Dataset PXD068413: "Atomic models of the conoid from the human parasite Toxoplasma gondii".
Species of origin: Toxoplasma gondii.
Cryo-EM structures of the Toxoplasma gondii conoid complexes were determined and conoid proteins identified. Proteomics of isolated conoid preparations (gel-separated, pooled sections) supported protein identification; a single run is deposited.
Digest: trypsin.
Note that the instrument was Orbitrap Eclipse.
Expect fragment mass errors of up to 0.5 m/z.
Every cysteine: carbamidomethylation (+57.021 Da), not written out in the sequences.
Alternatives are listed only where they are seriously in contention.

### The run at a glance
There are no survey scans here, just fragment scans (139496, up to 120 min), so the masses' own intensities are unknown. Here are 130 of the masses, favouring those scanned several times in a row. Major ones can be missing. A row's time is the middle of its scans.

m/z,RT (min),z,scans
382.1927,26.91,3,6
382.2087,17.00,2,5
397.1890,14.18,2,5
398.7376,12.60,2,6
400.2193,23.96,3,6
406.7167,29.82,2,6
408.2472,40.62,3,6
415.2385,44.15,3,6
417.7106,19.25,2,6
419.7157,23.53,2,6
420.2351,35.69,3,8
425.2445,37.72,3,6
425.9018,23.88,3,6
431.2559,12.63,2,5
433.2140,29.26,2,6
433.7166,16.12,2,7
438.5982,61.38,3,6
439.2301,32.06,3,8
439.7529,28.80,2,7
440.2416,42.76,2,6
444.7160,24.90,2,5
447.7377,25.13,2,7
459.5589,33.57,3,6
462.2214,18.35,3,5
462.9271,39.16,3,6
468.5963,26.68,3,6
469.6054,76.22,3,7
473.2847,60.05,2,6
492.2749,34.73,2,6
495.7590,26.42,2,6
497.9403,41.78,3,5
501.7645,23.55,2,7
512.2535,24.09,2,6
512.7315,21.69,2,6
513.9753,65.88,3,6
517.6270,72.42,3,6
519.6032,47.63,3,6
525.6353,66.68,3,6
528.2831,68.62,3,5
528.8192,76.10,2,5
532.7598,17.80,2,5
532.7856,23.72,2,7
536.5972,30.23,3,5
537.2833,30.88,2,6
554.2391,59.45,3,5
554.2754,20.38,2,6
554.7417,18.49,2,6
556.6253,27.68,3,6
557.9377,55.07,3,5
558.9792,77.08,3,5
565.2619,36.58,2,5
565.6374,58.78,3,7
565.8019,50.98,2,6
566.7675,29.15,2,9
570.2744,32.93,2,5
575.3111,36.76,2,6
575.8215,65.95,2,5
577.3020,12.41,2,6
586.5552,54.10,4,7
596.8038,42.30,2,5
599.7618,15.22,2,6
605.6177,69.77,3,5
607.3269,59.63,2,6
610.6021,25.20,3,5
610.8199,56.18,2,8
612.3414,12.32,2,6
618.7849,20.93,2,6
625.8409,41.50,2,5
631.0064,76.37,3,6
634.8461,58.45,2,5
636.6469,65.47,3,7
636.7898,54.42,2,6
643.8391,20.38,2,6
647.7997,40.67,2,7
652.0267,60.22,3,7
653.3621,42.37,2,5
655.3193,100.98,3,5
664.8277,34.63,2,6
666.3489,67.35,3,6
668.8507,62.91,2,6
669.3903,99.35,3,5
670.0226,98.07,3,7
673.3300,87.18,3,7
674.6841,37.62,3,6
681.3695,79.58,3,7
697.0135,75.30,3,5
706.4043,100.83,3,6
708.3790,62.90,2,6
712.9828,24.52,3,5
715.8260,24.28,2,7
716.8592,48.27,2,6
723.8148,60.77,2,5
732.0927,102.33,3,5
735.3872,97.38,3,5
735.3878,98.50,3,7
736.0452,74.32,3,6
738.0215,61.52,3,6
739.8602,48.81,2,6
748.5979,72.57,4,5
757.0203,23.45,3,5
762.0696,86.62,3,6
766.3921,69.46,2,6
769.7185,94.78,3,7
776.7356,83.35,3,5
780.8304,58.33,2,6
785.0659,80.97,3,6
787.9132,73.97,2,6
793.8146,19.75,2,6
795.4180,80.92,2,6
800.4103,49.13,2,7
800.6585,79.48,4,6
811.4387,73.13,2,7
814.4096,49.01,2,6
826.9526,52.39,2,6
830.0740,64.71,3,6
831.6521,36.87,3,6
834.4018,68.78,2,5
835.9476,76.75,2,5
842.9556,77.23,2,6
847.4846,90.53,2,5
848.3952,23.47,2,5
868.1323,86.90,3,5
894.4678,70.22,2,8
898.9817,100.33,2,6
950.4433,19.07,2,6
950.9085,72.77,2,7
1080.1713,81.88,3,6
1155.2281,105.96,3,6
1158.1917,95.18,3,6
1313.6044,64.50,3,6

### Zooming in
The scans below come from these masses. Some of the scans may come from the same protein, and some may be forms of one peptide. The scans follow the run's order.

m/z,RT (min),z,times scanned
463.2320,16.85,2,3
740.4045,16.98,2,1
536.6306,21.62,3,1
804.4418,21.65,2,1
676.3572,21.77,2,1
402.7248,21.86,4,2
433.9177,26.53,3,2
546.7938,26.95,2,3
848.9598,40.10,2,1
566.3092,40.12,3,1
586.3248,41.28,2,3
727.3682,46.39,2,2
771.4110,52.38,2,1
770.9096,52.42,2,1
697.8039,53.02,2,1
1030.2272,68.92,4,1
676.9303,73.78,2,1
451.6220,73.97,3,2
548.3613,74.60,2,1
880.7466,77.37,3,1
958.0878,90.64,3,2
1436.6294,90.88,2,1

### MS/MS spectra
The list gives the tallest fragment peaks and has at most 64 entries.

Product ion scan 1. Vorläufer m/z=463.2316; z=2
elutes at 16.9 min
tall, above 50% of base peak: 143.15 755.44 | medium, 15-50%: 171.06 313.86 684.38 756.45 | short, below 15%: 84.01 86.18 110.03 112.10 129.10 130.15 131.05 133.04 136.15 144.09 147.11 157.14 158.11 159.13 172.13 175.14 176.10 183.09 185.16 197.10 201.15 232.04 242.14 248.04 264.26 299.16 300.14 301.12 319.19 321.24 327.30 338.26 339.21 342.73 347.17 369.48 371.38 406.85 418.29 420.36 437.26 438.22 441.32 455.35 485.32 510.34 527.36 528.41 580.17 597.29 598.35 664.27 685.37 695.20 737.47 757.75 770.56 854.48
Possible peptides:
  AVASCVYR	0.99
From: Leucine rich repeat-containing protein (TGME49_283860, S8GQV9)
Marked peaks: {"136.15": "imm(Y)", "143.15": "a2", "157.14": "y1-H2O", "171.06": "b2", "175.14": "y1", "242.14": "b3", "299.16": "y4^2+", "321.24": "y2-NH3", "338.26": "y2", "437.26": "y3", "438.22": "y3 isotope", "597.29": "y4", "598.35": "y4 isotope", "684.38": "y5", "685.37": "y5 isotope", "755.44": "y6", "756.45": "y6 isotope", "854.48": "y7"}

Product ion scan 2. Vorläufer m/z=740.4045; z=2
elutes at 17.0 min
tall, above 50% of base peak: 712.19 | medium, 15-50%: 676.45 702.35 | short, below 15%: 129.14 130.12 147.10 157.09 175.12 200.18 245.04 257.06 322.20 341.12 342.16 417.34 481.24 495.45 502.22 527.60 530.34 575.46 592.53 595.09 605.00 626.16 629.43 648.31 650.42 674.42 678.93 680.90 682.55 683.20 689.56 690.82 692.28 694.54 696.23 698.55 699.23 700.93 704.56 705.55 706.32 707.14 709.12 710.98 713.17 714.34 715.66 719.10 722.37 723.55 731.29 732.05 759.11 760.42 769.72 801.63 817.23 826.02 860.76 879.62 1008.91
Possible peptides: not identified

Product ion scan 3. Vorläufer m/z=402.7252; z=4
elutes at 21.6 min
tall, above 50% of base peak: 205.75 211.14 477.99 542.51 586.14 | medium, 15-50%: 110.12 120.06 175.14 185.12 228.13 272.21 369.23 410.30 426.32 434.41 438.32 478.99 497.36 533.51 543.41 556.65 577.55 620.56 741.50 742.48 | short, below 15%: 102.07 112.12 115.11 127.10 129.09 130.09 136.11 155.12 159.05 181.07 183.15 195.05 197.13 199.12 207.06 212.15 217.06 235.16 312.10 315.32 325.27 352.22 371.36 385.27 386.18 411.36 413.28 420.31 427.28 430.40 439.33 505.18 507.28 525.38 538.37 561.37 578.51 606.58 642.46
Possible peptides:
  ARPLSEGRPFAGPPR	0.99
From: Leucine rich repeat-containing protein (TGME49_283860, S8GQV9)
Marked peaks: {"120.06": "imm(F)", "175.14": "y1", "211.14": "b2-NH3", "228.13": "b2", "272.21": "y2", "325.27": "b3", "352.22": "y3-NH3", "369.23": "y3", "410.30": "a4", "420.31": "b4-H2O", "426.32": "y4", "427.28": "y4 isotope", "434.41": "b8^2+", "438.32": "b4", "439.33": "b4 isotope", "477.99": "y9^2+", "497.36": "y5", "525.38": "b5", "542.51": "y10^2+", "586.14": "y11^2+", "620.56": "b12^2+", "642.46": "y12^2+", "741.50": "y7", "742.48": "y7 isotope"}

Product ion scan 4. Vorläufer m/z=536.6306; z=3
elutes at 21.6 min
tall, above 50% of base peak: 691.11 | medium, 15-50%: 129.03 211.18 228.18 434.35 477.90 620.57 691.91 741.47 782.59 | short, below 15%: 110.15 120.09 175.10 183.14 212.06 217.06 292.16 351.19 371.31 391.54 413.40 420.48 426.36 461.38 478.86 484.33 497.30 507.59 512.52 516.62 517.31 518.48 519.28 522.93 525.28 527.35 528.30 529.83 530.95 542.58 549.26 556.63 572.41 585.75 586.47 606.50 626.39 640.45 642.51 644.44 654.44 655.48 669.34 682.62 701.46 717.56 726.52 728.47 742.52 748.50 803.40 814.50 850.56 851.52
Same neutral mass as scan 3, in a different charge state and at about the same time. Recurring here: that scan's b12^2+, y1, y4, y5, y7, y9^2+, y11^2+ and y12^2+.
Possible peptides:
  ARPLSEGRPFAGPPR	0.99
From: Leucine rich repeat-containing protein (TGME49_283860, S8GQV9)
Marked peaks: {"120.09": "imm(F)", "175.10": "y1", "211.18": "b2-NH3", "228.18": "b2", "426.36": "y4", "434.35": "b8^2+", "477.90": "y9^2+", "497.30": "y5", "525.28": "b5", "585.75": "y11^2+", "620.57": "b12^2+", "642.51": "y12^2+", "644.44": "y6", "654.44": "b6", "655.48": "b6 isotope", "691.11": "y13^2+", "717.56": "b14^2+", "741.47": "y7", "742.52": "y7 isotope"}

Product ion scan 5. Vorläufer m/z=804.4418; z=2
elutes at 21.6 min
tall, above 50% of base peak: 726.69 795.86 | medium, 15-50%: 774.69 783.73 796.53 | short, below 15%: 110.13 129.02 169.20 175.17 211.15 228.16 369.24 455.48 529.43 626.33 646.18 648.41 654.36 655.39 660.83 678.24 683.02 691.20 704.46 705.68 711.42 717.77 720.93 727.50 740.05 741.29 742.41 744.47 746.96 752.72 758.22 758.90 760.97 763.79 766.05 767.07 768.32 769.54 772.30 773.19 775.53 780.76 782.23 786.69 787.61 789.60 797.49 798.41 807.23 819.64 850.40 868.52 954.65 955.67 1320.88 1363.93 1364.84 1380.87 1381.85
Same neutral mass as scan 4, at another charge and at about the same time. The peaks in common include scan 4's b2, b6, y1, y7 and y13^2+.
Possible peptides:
  ARPLSEGRPFAGPPR	0.90
From: Leucine rich repeat-containing protein (TGME49_283860, S8GQV9)
Marked peaks: {"175.17": "y1", "211.15": "b2-NH3", "228.16": "b2", "369.24": "y3", "654.36": "b6", "655.39": "b6 isotope", "691.20": "y13^2+", "711.42": "b7", "741.29": "y7", "742.41": "y7 isotope", "795.86": "parent-H2O^2+", "954.65": "y9", "955.67": "y9 isotope", "1380.87": "y13", "1381.85": "y13 isotope"}

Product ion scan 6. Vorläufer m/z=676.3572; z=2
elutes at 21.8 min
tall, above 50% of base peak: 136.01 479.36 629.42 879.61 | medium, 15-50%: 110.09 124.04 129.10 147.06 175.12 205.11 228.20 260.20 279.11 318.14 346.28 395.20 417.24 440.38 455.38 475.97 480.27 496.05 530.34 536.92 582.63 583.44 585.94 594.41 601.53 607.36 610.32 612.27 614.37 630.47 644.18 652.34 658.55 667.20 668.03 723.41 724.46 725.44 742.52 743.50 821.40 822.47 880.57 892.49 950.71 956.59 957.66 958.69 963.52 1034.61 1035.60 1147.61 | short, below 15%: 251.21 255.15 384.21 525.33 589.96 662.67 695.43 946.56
Possible peptides:
  GAGSEAHIVLAGNR	0.99
From: Leucine rich repeat-containing protein (TGME49_283860, S8GQV9)
Marked peaks: {"110.09": "imm(H)", "129.10": "b2", "175.12": "y1", "255.15": "b4-H2O", "346.28": "y3", "384.21": "b5-H2O", "417.24": "y4", "440.38": "y8^2+", "475.97": "y9^2+", "530.34": "y5", "610.32": "b7", "612.27": "y12^2+", "629.42": "y6", "630.47": "y6 isotope", "667.20": "parent-H2O^2+", "695.43": "a8", "723.41": "b8", "724.46": "b8 isotope", "725.44": "y7-NH3", "742.52": "y7", "743.50": "y7 isotope", "822.47": "b9", "879.61": "y8", "880.57": "y8 isotope", "950.71": "y9"}

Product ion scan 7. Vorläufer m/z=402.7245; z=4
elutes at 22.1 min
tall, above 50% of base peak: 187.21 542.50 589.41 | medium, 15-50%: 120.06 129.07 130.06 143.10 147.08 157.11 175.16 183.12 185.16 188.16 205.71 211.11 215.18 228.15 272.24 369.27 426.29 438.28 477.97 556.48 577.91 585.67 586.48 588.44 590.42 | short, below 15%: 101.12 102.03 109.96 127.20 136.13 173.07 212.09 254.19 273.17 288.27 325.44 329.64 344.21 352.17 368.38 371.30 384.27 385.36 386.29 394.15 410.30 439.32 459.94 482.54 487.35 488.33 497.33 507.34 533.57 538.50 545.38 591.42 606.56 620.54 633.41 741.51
Same neutral mass as scan 5, in a different charge state and at about the same time. Shared peaks include that scan's b2, y1, y3 and y7.
Possible peptides:
  ARPLSEGRPFAGPPR	0.99
From: Leucine rich repeat-containing protein (TGME49_283860, S8GQV9)
Marked peaks: {"120.06": "imm(F)", "157.11": "y1-H2O", "175.16": "y1", "211.11": "b2-NH3", "228.15": "b2", "272.24": "y2", "369.27": "y3", "371.30": "y7^2+ or b10^3+", "426.29": "y4", "438.28": "b4", "477.97": "y9^2+", "497.33": "y5", "507.34": "b5-H2O", "542.50": "y10^2+", "556.48": "b10^2+", "620.54": "b12^2+", "741.51": "y7"}

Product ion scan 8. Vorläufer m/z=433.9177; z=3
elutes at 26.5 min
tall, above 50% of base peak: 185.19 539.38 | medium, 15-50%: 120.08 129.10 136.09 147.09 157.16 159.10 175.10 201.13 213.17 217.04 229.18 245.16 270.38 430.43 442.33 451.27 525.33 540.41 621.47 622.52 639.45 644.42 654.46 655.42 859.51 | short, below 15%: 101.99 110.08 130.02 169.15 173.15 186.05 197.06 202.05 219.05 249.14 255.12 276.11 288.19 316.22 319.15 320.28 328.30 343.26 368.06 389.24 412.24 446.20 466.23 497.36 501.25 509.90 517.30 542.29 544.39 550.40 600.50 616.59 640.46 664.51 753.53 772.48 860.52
Possible peptides:
  VLDLSQNNIRK	0.99
From: Leucine rich repeat-containing protein (TGME49_283860, S8GQV9)
Marked peaks: {"129.10": "y1-H2O", "147.09": "y1", "185.19": "a2", "213.17": "b2", "328.30": "b3", "430.43": "y7^2+", "544.39": "y9^2+", "644.42": "y5", "772.48": "y6", "859.51": "y7", "860.52": "y7 isotope"}

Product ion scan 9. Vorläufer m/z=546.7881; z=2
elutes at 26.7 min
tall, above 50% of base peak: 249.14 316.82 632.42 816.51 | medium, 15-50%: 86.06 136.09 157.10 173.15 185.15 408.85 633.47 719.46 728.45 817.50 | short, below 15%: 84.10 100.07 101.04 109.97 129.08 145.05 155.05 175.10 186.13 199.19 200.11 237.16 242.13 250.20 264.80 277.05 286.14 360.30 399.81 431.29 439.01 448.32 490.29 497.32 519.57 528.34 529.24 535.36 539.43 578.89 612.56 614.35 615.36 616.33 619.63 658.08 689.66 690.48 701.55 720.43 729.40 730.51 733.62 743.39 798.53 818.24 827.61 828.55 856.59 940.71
Possible peptides:
  LYPSPSSVSR	0.98
From: Leucine rich repeat-containing protein (TGME49_283860, S8GQV9)
Marked peaks: {"136.09": "imm(Y)", "157.10": "y1-H2O", "175.10": "y1", "249.14": "a2", "316.82": "y6^2+", "360.30": "y7^2+", "408.85": "y8^2+", "431.29": "y4-NH3", "448.32": "y4", "490.29": "y9^2+", "535.36": "y5", "614.35": "y6-H2O", "615.36": "y6-NH3", "616.33": "y6-NH3 isotope", "632.42": "y6", "633.47": "y6 isotope", "719.46": "y7", "720.43": "y7 isotope", "798.53": "y8-H2O", "816.51": "y8", "817.50": "y8 isotope"}

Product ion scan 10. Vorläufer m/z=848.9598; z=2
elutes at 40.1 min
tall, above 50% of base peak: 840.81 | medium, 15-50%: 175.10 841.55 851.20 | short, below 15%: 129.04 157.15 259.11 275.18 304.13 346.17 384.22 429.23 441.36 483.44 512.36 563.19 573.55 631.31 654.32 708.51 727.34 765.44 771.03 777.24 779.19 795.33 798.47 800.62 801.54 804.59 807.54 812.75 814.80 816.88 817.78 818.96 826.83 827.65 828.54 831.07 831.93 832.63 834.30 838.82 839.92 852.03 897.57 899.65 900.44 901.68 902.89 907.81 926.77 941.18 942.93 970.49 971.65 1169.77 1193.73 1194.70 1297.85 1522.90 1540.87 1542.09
Possible peptides:
  RFISPAQVAPTAGPER	0.90
From: Leucine rich repeat-containing protein (TGME49_283860, S8GQV9)
Marked peaks: {"129.04": "a1", "157.15": "y1-H2O", "175.10": "y1", "384.22": "y3-NH3", "512.36": "y5-NH3", "573.55": "a5", "654.32": "b6-H2O", "727.34": "y7", "771.03": "y15^2+", "798.47": "y8", "800.62": "b7", "801.54": "b7 isotope", "839.92": "parent-H2O^2+", "840.81": "parent-NH3^2+", "897.57": "y9", "899.65": "b8", "970.49": "b9", "1193.73": "y12", "1194.70": "y12 isotope", "1540.87": "y15"}

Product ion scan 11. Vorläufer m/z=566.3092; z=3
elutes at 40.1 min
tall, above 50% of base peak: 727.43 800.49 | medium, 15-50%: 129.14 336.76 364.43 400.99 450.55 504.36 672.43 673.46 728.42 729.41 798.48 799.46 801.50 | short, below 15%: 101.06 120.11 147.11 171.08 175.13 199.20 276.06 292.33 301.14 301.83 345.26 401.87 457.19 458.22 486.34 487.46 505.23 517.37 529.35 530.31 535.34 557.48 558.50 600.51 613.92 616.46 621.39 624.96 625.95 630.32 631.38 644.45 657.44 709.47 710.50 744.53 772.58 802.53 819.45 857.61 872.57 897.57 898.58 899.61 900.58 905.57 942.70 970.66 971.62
The same neutral mass as scan 10, at another charge and at about the same time. Shared peaks include scan 10's b7, b8, b9, y1, y7, y8 and y9.
Possible peptides:
  RFISPAQVAPTAGPER	0.99
From: Leucine rich repeat-containing protein (TGME49_283860, S8GQV9)
Marked peaks: {"120.11": "imm(F)", "129.14": "a1", "175.13": "y1", "301.14": "b5^2+", "336.76": "b6^2+", "364.43": "y7^2+", "400.99": "b7^2+", "450.55": "b8^2+", "458.22": "y4", "504.36": "b4", "505.23": "b4 isotope", "529.35": "y5", "630.32": "y6", "631.38": "y6 isotope", "644.45": "a6", "672.43": "b6", "673.46": "b6 isotope", "709.47": "y7-H2O", "710.50": "y7-NH3", "727.43": "y7", "728.42": "y7 isotope", "798.48": "y8", "800.49": "b7", "801.50": "b7 isotope", "897.57": "y9", "898.58": "y9 isotope", "899.61": "b8", "970.66": "b9", "971.62": "b9 isotope"}

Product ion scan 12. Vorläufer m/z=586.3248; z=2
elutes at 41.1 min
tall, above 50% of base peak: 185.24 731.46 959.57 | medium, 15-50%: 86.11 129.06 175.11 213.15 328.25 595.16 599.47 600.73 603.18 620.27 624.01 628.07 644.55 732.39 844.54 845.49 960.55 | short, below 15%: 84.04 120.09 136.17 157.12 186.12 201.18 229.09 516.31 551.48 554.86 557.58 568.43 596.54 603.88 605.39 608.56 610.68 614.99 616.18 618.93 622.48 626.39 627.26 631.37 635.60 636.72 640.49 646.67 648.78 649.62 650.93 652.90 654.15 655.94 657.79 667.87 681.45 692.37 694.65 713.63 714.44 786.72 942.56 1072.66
Relative to scan 8, this peptide measures about 128.10 Da lighter. Shared peaks include that scan's b2 and b3. Moved by the same mass: that scan's y5 to 516.31 (y4 here), y6 to 644.55 (y5 here), y7 to 731.46 (y6 here).
Possible peptides:
  VLDLSQNNIR	0.99
From: Leucine rich repeat-containing protein (TGME49_283860, S8GQV9)
Marked peaks: {"86.11": "imm(L/I)", "157.12": "y1-H2O", "175.11": "y1", "185.24": "a2", "213.15": "b2", "328.25": "b3", "516.31": "y4", "644.55": "y5", "731.46": "y6", "732.39": "y6 isotope", "844.54": "y7", "845.49": "y7 isotope", "942.56": "y8-NH3", "959.57": "y8", "960.55": "y8 isotope", "1072.66": "y9"}

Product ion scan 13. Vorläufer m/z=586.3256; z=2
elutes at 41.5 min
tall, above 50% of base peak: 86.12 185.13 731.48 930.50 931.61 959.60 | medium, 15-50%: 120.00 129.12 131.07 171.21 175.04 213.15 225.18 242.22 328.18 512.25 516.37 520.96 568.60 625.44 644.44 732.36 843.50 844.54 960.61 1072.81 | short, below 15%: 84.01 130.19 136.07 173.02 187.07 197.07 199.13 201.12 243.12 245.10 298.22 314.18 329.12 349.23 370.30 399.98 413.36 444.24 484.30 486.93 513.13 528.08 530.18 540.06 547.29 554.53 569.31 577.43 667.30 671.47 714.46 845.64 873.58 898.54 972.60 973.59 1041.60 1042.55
Same precursor as scan 12 and at about the same time. Recurring here: scan 12's b3, y1, y4, y5, y6, y7, y8 and y9.
Possible peptides:
  VLDLSQNNIR	0.99
From: Leucine rich repeat-containing protein (TGME49_283860, S8GQV9)
Marked peaks: {"86.12": "imm(L/I)", "175.04": "y1", "185.13": "a2", "213.15": "b2", "328.18": "b3", "413.36": "a4", "516.37": "y4", "577.43": "parent-H2O^2+", "644.44": "y5", "714.46": "y6-NH3", "731.48": "y6", "732.36": "y6 isotope", "844.54": "y7", "845.64": "y7 isotope", "959.60": "y8", "960.61": "y8 isotope", "1072.81": "y9"}

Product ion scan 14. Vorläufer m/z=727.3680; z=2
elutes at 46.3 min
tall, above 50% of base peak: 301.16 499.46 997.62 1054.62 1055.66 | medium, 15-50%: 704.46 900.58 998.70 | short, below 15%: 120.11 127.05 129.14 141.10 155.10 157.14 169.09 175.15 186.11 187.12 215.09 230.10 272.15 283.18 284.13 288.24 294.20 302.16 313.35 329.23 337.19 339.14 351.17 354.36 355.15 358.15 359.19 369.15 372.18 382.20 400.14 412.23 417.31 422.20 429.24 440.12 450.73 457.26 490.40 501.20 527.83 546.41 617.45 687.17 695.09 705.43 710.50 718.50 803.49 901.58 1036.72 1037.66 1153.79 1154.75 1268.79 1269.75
Possible peptides:
  ANDVGPPVSAEELR	0.99
From: Leucine rich repeat-containing protein (TGME49_283860, S8GQV9)
Marked peaks: {"157.14": "y1-H2O", "169.09": "b2-NH3", "175.15": "y1", "186.11": "b2", "283.18": "b3-H2O", "284.13": "b3-NH3", "288.24": "y2", "301.16": "b3", "372.18": "a4", "382.20": "b4-H2O", "417.31": "y3", "429.24": "a5", "450.73": "y8^2+", "457.26": "b5", "499.46": "y9^2+", "527.83": "y10^2+", "546.41": "y4", "617.45": "y5", "704.46": "y6", "705.43": "y6 isotope", "718.50": "parent-H2O^2+", "803.49": "y7", "900.58": "y8", "901.58": "y8 isotope", "997.62": "y9", "998.70": "y9 isotope", "1036.72": "y10-H2O", "1054.62": "y10", "1055.66": "y10 isotope", "1153.79": "y11", "1154.75": "y11 isotope", "1268.79": "y12", "1269.75": "y12 isotope"}

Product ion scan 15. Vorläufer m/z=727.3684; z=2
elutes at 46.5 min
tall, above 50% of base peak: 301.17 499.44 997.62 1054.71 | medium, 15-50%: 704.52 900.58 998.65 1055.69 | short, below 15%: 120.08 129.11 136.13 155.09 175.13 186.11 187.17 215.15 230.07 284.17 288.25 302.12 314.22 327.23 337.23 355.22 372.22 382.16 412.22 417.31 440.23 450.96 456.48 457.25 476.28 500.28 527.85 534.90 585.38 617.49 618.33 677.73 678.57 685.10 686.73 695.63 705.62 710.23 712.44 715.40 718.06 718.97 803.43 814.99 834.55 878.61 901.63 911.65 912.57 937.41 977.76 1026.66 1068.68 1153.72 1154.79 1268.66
Same precursor as scan 14 and at about the same time. Shared peaks include that scan's y8, y8^2+, y9, y9^2+, y10, y10^2+, y11 and y12.
Possible peptides:
  ANDVGPPVSAEELR	0.99
From: Leucine rich repeat-containing protein (TGME49_283860, S8GQV9)
Marked peaks: {"175.13": "y1", "186.11": "b2", "284.17": "b3-NH3", "288.25": "y2", "301.17": "b3", "372.22": "a4", "382.16": "b4-H2O", "417.31": "y3", "440.23": "b5-NH3", "450.96": "y8^2+", "457.25": "b5", "499.44": "y9^2+", "527.85": "y10^2+", "617.49": "y5", "704.52": "y6", "705.62": "y6 isotope", "803.43": "y7", "900.58": "y8", "901.63": "y8 isotope", "997.62": "y9", "998.65": "y9 isotope", "1054.71": "y10", "1055.69": "y10 isotope", "1153.72": "y11", "1154.79": "y11 isotope", "1268.66": "y12"}

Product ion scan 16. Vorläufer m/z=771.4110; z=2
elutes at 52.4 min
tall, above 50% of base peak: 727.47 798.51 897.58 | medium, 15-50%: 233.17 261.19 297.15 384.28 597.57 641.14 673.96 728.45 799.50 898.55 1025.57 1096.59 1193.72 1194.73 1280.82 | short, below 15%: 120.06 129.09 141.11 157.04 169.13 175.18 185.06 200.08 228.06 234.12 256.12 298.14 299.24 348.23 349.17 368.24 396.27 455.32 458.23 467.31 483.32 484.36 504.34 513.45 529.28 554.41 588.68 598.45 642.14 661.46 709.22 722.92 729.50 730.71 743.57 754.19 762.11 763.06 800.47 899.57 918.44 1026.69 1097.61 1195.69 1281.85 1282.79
Possible peptides:
  FISPAQVAPTAGPER via the M+1 peak	0.99
From: Leucine rich repeat-containing protein (TGME49_283860, S8GQV9)
Marked peaks: {"175.18": "y1", "233.17": "a2", "261.19": "b2", "348.23": "b3", "384.28": "y3-NH3", "458.23": "y4", "504.34": "y10-H2O^2+", "513.45": "y10^2+", "529.28": "y5", "597.57": "y12^2+", "641.14": "y13^2+", "727.47": "y7", "728.45": "y7 isotope", "743.57": "b7", "762.11": "parent-H2O^2+", "798.51": "y8", "799.50": "y8 isotope", "897.58": "y9", "898.55": "y9 isotope", "1025.57": "y10", "1026.69": "y10 isotope", "1096.59": "y11", "1097.61": "y11 isotope", "1193.72": "y12", "1194.73": "y12 isotope", "1280.82": "y13", "1281.85": "y13 isotope"}

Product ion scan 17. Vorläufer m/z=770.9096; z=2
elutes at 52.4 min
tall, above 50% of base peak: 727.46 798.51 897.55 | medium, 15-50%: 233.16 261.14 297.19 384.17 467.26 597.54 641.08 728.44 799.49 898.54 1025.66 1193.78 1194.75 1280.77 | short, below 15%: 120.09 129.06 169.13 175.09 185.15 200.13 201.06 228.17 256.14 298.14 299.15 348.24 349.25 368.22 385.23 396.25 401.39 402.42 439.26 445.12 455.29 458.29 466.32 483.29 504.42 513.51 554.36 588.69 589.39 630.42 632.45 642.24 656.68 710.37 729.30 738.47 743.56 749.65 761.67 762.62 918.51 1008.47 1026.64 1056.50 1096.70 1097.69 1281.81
Against scan 10, the neutral mass is about 156.10 Da lighter. Shared peaks include scan 10's y1, y7, y8, y9 and y12. Moved by the same mass: scan 10's b8 to 743.56 (b7 here).
Possible peptides:
  FISPAQVAPTAGPER	0.99
From: Leucine rich repeat-containing protein (TGME49_283860, S8GQV9)
Marked peaks: {"175.09": "y1", "233.16": "a2", "261.14": "b2", "348.24": "b3", "401.39": "y3", "458.29": "y4", "504.42": "y10-H2O^2+", "513.51": "y10^2+", "597.54": "y12^2+", "630.42": "y6", "641.08": "y13^2+", "710.37": "y7-NH3", "727.46": "y7", "728.44": "y7 isotope", "743.56": "b7", "798.51": "y8", "799.49": "y8 isotope", "897.55": "y9", "898.54": "y9 isotope", "1025.66": "y10", "1026.64": "y10 isotope", "1096.70": "y11", "1097.69": "y11 isotope", "1193.78": "y12", "1194.75": "y12 isotope", "1280.77": "y13", "1281.81": "y13 isotope"}

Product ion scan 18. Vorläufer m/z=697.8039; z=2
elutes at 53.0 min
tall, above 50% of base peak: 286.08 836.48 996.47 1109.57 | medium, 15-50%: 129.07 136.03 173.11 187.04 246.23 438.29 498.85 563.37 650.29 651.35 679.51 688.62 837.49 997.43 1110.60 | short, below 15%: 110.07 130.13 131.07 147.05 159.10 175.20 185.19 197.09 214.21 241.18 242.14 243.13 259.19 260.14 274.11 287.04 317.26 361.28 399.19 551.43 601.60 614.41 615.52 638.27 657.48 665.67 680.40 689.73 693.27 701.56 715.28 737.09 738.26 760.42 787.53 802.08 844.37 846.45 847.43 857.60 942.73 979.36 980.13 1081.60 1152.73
Possible peptides:
  DAVICWSSDDAR	0.99
From: Leucine rich repeat-containing protein (TGME49_283860, S8GQV9)
Marked peaks: {"175.20": "y1", "187.04": "b2", "246.23": "y2", "286.08": "b3", "361.28": "y3", "399.19": "b4", "498.85": "y8^2+", "563.37": "y5", "650.29": "y6", "651.35": "y6 isotope", "836.48": "y7", "837.49": "y7 isotope", "996.47": "y8", "997.43": "y8 isotope", "1109.57": "y9", "1110.60": "y9 isotope"}

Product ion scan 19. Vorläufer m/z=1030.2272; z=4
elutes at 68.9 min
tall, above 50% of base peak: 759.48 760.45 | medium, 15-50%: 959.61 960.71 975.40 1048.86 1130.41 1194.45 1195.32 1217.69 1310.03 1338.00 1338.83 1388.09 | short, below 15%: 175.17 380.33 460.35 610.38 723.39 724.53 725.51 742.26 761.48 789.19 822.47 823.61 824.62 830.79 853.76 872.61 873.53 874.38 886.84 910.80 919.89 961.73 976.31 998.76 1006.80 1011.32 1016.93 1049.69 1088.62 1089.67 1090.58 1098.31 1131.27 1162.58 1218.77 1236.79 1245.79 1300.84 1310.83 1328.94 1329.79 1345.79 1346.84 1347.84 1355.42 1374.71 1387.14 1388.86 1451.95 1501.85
Compared with scan 6, this peptide measures about 2766.18 Da heavier. Shared peaks include that scan's b7, b8, b9 and y1.
Possible peptides:
  GAGSEAHIVLAGNRNEENEM(+15.99)YQTEGVQEESLPSDWVR	0.99
From: Leucine rich repeat-containing protein (TGME49_283860, S8GQV9)
Marked peaks: {"175.17": "y1", "380.33": "y6^2+", "460.35": "y3", "610.38": "b7", "723.39": "b8", "759.48": "y6", "760.45": "y6 isotope", "789.19": "b16^2+", "822.47": "b9", "853.76": "b17^2+", "872.61": "y7", "910.80": "b18^2+", "959.61": "y8", "960.71": "y8 isotope", "975.40": "b19^2+ or y24-H2O^3+", "1048.86": "b20^2+", "1088.62": "y9", "1089.67": "y9 isotope", "1130.41": "b21^2+", "1194.45": "b22^2+", "1217.69": "y10", "1218.77": "y10 isotope", "1338.00": "b25^2+", "1345.79": "y11", "1387.14": "b26^2+", "1501.85": "y13"}

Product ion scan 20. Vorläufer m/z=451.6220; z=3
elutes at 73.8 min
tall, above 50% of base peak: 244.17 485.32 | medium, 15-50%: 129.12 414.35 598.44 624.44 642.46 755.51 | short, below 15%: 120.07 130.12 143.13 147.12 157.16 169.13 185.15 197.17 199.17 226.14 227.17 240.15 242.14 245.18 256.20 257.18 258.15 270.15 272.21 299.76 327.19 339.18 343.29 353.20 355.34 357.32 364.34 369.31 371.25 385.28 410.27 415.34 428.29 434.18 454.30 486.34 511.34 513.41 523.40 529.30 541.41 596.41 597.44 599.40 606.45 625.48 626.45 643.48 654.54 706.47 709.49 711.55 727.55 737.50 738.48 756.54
Possible peptides:
  EKLTGLLLAAVPK	0.99
From: Leucine rich repeat-containing protein (TGME49_283860, S8GQV9)
Marked peaks: {"129.12": "y1-H2O", "147.12": "y1", "226.14": "y2-H2O", "240.15": "b2-H2O", "244.17": "y2", "258.15": "b2", "299.76": "y6^2+", "343.29": "y3", "371.25": "b3", "414.35": "y4", "415.34": "y4 isotope", "454.30": "b4-H2O", "485.32": "y5", "486.34": "y5 isotope", "511.34": "b5-H2O", "529.30": "b5", "598.44": "y6", "599.40": "y6 isotope", "624.44": "b6-H2O", "625.48": "b6-H2O isotope", "642.46": "b6", "643.48": "b6 isotope", "711.55": "y7", "737.50": "b7-H2O", "755.51": "b7", "756.54": "b7 isotope"}

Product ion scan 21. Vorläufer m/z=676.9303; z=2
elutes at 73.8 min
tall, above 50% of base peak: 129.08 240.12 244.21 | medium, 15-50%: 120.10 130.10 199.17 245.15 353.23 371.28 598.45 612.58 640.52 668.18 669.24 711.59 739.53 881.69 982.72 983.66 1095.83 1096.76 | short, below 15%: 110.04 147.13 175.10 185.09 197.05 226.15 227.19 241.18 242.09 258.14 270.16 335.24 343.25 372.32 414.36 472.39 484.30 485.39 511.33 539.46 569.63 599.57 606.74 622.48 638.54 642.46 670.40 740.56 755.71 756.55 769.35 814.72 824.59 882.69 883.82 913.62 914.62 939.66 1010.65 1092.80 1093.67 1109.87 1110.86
Same neutral mass as scan 20, in a different charge state and at about the same time. The peaks in common include that scan's b3, b6, y1, y2, y4, y5, y6 and y7.
Possible peptides:
  EKLTGLLLAAVPK	0.99
From: Leucine rich repeat-containing protein (TGME49_283860, S8GQV9)
Marked peaks: {"129.08": "y1-H2O", "147.13": "y1", "226.15": "y2-H2O", "240.12": "b2-H2O", "244.21": "y2", "258.14": "b2", "343.25": "y3 or a3", "353.23": "b3-H2O", "371.28": "b3", "372.32": "b3 isotope", "414.36": "y4", "472.39": "b4", "485.39": "y5", "511.33": "b5-H2O", "598.45": "y6", "612.58": "y12^2+", "642.46": "b6", "668.18": "parent-H2O^2+", "711.59": "y7", "824.59": "y8", "881.69": "y9", "882.69": "y9 isotope", "939.66": "b9", "982.72": "y10", "983.66": "y10 isotope", "1010.65": "b10", "1092.80": "b11-NH3", "1095.83": "y11", "1096.76": "y11 isotope", "1109.87": "b11"}

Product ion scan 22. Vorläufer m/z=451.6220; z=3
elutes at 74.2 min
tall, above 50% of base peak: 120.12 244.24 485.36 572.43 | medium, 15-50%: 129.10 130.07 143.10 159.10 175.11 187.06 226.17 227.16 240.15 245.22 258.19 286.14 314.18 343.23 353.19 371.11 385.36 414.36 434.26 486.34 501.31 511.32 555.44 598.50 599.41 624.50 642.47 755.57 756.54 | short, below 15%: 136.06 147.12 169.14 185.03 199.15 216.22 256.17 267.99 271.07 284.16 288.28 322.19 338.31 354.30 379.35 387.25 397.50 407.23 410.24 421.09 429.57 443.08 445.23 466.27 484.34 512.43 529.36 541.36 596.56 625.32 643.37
Same precursor as scan 20 and at about the same time. The peaks in common include scan 20's b5, b6, b7, y1, y2, y4, y5 and y6.
Possible peptides:
  EKLTGLLLAAVPK	0.98
From: Leucine rich repeat-containing protein (TGME49_283860, S8GQV9)
Marked peaks: {"129.10": "y1-H2O", "147.12": "y1", "244.24": "y2", "258.19": "b2", "343.23": "y3 or a3", "414.36": "y4", "485.36": "y5", "486.34": "y5 isotope", "511.32": "b5-H2O", "529.36": "b5", "555.44": "b11^2+", "598.50": "y6", "599.41": "y6 isotope", "642.47": "b6", "643.37": "b6 isotope", "755.57": "b7"}

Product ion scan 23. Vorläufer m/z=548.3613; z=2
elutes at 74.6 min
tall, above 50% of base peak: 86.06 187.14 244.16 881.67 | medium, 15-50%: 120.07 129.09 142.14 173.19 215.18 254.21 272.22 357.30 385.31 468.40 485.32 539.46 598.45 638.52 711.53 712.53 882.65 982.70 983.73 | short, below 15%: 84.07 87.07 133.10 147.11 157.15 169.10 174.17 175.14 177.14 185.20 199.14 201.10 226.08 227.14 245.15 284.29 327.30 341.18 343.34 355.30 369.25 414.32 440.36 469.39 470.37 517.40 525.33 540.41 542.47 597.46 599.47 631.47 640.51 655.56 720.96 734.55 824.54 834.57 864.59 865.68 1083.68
Against scan 20, the neutral mass is about 257.14 Da lighter. Recurring here: that scan's y1, y3, y4, y5, y6 and y7. Moved by the same mass: scan 20's b5 to 272.22 (b3 here), b6 to 385.31 (b4 here).
Possible peptides:
  LTGLLLAAVPK	0.99
From: Leucine rich repeat-containing protein (TGME49_283860, S8GQV9)
Marked peaks: {"129.09": "y1-H2O", "147.11": "y1", "187.14": "a2", "215.18": "b2", "244.16": "y2 or a3", "254.21": "b3-H2O", "272.22": "b3", "343.34": "y3", "357.30": "a4", "385.31": "b4", "414.32": "y4", "485.32": "y5", "539.46": "parent-H2O^2+", "598.45": "y6", "599.47": "y6 isotope", "711.53": "y7", "712.53": "y7 isotope", "824.54": "y8", "834.57": "b9-H2O", "864.59": "y9-NH3", "881.67": "y9", "882.65": "y9 isotope", "982.70": "y10"}

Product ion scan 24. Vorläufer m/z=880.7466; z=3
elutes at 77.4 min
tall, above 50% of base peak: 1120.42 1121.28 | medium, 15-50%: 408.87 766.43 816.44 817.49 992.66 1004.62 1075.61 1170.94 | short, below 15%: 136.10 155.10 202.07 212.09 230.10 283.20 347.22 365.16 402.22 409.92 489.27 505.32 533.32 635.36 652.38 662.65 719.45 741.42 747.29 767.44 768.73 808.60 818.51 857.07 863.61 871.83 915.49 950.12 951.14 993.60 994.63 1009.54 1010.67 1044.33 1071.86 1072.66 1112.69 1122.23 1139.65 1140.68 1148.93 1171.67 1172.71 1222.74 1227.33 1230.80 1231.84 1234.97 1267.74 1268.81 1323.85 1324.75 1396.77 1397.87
Possible peptides:
  ATQTPGWWRPNDWEVPGEEATGR	0.99
From: Leucine rich repeat-containing protein (TGME49_283860, S8GQV9)
Marked peaks: {"155.10": "b2-H2O", "283.20": "b3-H2O", "402.22": "b4", "408.87": "y8^2+", "533.32": "y5", "719.45": "y7", "816.44": "y8", "817.49": "y8 isotope", "863.61": "b14^2+", "915.49": "y9", "950.12": "y16^2+", "1044.33": "y10", "1120.42": "y19^2+", "1170.94": "y20^2+"}

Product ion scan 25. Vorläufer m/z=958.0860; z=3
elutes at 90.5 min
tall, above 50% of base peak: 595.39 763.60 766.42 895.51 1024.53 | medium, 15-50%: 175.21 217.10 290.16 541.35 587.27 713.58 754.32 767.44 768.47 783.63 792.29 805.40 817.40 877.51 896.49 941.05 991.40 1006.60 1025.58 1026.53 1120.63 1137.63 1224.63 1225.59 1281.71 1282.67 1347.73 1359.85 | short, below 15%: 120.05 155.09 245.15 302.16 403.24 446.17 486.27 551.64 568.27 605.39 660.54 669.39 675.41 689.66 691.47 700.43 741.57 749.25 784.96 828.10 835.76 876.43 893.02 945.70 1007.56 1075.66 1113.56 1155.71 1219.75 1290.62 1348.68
Possible peptides:
  GM(+15.99)DGLDLSGEEVAGPFGSLEEPTYDDR	0.99
From: Leucine rich repeat-containing protein (TGME49_283860, S8GQV9)
Marked peaks: {"120.05": "imm(F)", "175.21": "y1", "290.16": "y2", "302.16": "b3-H2O", "568.27": "y4", "587.27": "b6-H2O", "605.39": "b6", "669.39": "y5", "700.43": "b7-H2O", "763.60": "y13^2+", "766.42": "y6", "767.44": "y6 isotope", "792.29": "y14^2+", "805.40": "b8", "895.51": "y7", "896.49": "y7 isotope", "991.40": "b10", "1024.53": "y8", "1025.58": "y8 isotope", "1120.63": "b11", "1137.63": "y9", "1219.75": "b12", "1224.63": "y10", "1225.59": "y10 isotope", "1281.71": "y11", "1282.67": "y11 isotope", "1290.62": "b13", "1347.73": "b14", "1348.68": "b14 isotope"}

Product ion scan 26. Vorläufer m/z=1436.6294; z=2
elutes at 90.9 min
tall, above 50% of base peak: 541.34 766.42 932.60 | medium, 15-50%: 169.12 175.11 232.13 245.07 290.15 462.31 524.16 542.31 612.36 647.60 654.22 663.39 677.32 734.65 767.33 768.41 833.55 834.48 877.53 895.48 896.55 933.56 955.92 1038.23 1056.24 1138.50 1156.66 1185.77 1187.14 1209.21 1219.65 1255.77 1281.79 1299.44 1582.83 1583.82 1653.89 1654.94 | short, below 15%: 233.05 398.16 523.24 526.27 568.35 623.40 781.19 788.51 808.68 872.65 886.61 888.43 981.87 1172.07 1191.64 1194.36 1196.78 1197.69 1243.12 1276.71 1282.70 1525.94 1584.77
The same neutral mass as scan 25, at another charge and at about the same time. Recurring here: that scan's b12, y1, y2, y4, y6, y7 and y11.
Possible peptides:
  GM(+15.99)DGLDLSGEEVAGPFGSLEEPTYDDR	0.90
From: Leucine rich repeat-containing protein (TGME49_283860, S8GQV9)
Marked peaks: {"175.11": "y1", "290.15": "y2", "462.31": "a5", "568.35": "y4", "766.42": "y6", "767.33": "y6 isotope", "895.48": "y7", "932.60": "y17-H2O^2+", "1191.64": "a12", "1219.65": "b12", "1281.79": "y11", "1282.70": "y11 isotope", "1525.94": "y13", "1582.83": "y14", "1583.82": "y14 isotope", "1653.89": "y15", "1654.94": "y15 isotope"}

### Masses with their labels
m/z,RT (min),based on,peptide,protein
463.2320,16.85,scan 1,AVASCVYR,Leucine rich repeat-containing protein (S8GQV9)
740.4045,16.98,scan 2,unknown,-
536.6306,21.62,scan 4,ARPLSEGRPFAGPPR,Leucine rich repeat-containing protein (S8GQV9)
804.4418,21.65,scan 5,ARPLSEGRPFAGPPR,Leucine rich repeat-containing protein (S8GQV9)
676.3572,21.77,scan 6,GAGSEAHIVLAGNR,Leucine rich repeat-containing protein (S8GQV9)
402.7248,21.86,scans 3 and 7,ARPLSEGRPFAGPPR,Leucine rich repeat-containing protein (S8GQV9)
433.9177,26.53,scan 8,VLDLSQNNIRK,Leucine rich repeat-containing protein (S8GQV9)
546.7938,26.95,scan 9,LYPSPSSVSR,Leucine rich repeat-containing protein (S8GQV9)
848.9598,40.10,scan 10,RFISPAQVAPTAGPER,Leucine rich repeat-containing protein (S8GQV9)
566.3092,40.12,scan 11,RFISPAQVAPTAGPER,Leucine rich repeat-containing protein (S8GQV9)
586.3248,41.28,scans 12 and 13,VLDLSQNNIR,Leucine rich repeat-containing protein (S8GQV9)
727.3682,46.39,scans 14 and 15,ANDVGPPVSAEELR,Leucine rich repeat-containing protein (S8GQV9)
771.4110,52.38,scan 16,FISPAQVAPTAGPER via the M+1 peak,Leucine rich repeat-containing protein (S8GQV9)
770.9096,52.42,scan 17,FISPAQVAPTAGPER,Leucine rich repeat-containing protein (S8GQV9)
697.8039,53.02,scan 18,DAVICWSSDDAR,Leucine rich repeat-containing protein (S8GQV9)
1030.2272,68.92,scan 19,GAGSEAHIVLAGNRNEENEM(+15.99)YQTEGVQEESLPSDWVR,Leucine rich repeat-containing protein (S8GQV9)
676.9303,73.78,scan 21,EKLTGLLLAAVPK,Leucine rich repeat-containing protein (S8GQV9)
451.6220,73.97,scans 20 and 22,EKLTGLLLAAVPK,Leucine rich repeat-containing protein (S8GQV9)
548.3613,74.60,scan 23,LTGLLLAAVPK,Leucine rich repeat-containing protein (S8GQV9)
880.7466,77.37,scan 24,ATQTPGWWRPNDWEVPGEEATGR,Leucine rich repeat-containing protein (S8GQV9)
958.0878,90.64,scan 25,GM(+15.99)DGLDLSGEEVAGPFGSLEEPTYDDR,Leucine rich repeat-containing protein (S8GQV9)
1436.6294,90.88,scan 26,GM(+15.99)DGLDLSGEEVAGPFGSLEEPTYDDR,Leucine rich repeat-containing protein (S8GQV9)

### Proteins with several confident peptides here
- Scans 1, 3, 4, 5, 6, 7, 8, 9, 10, 11, 12, 13, 14, 15, 16, 17, 18, 19, 20, 21, 22, 23, 24, 25 and 26: 15 peptides of Leucine rich repeat-containing protein (TGME49_283860, S8GQV9). These scans cover residues 47-59, 66-76, 233-244, 247-254, 263-289, 376-406, 422-431, 456-478, 511-524 and 532-568 of its 644 residues.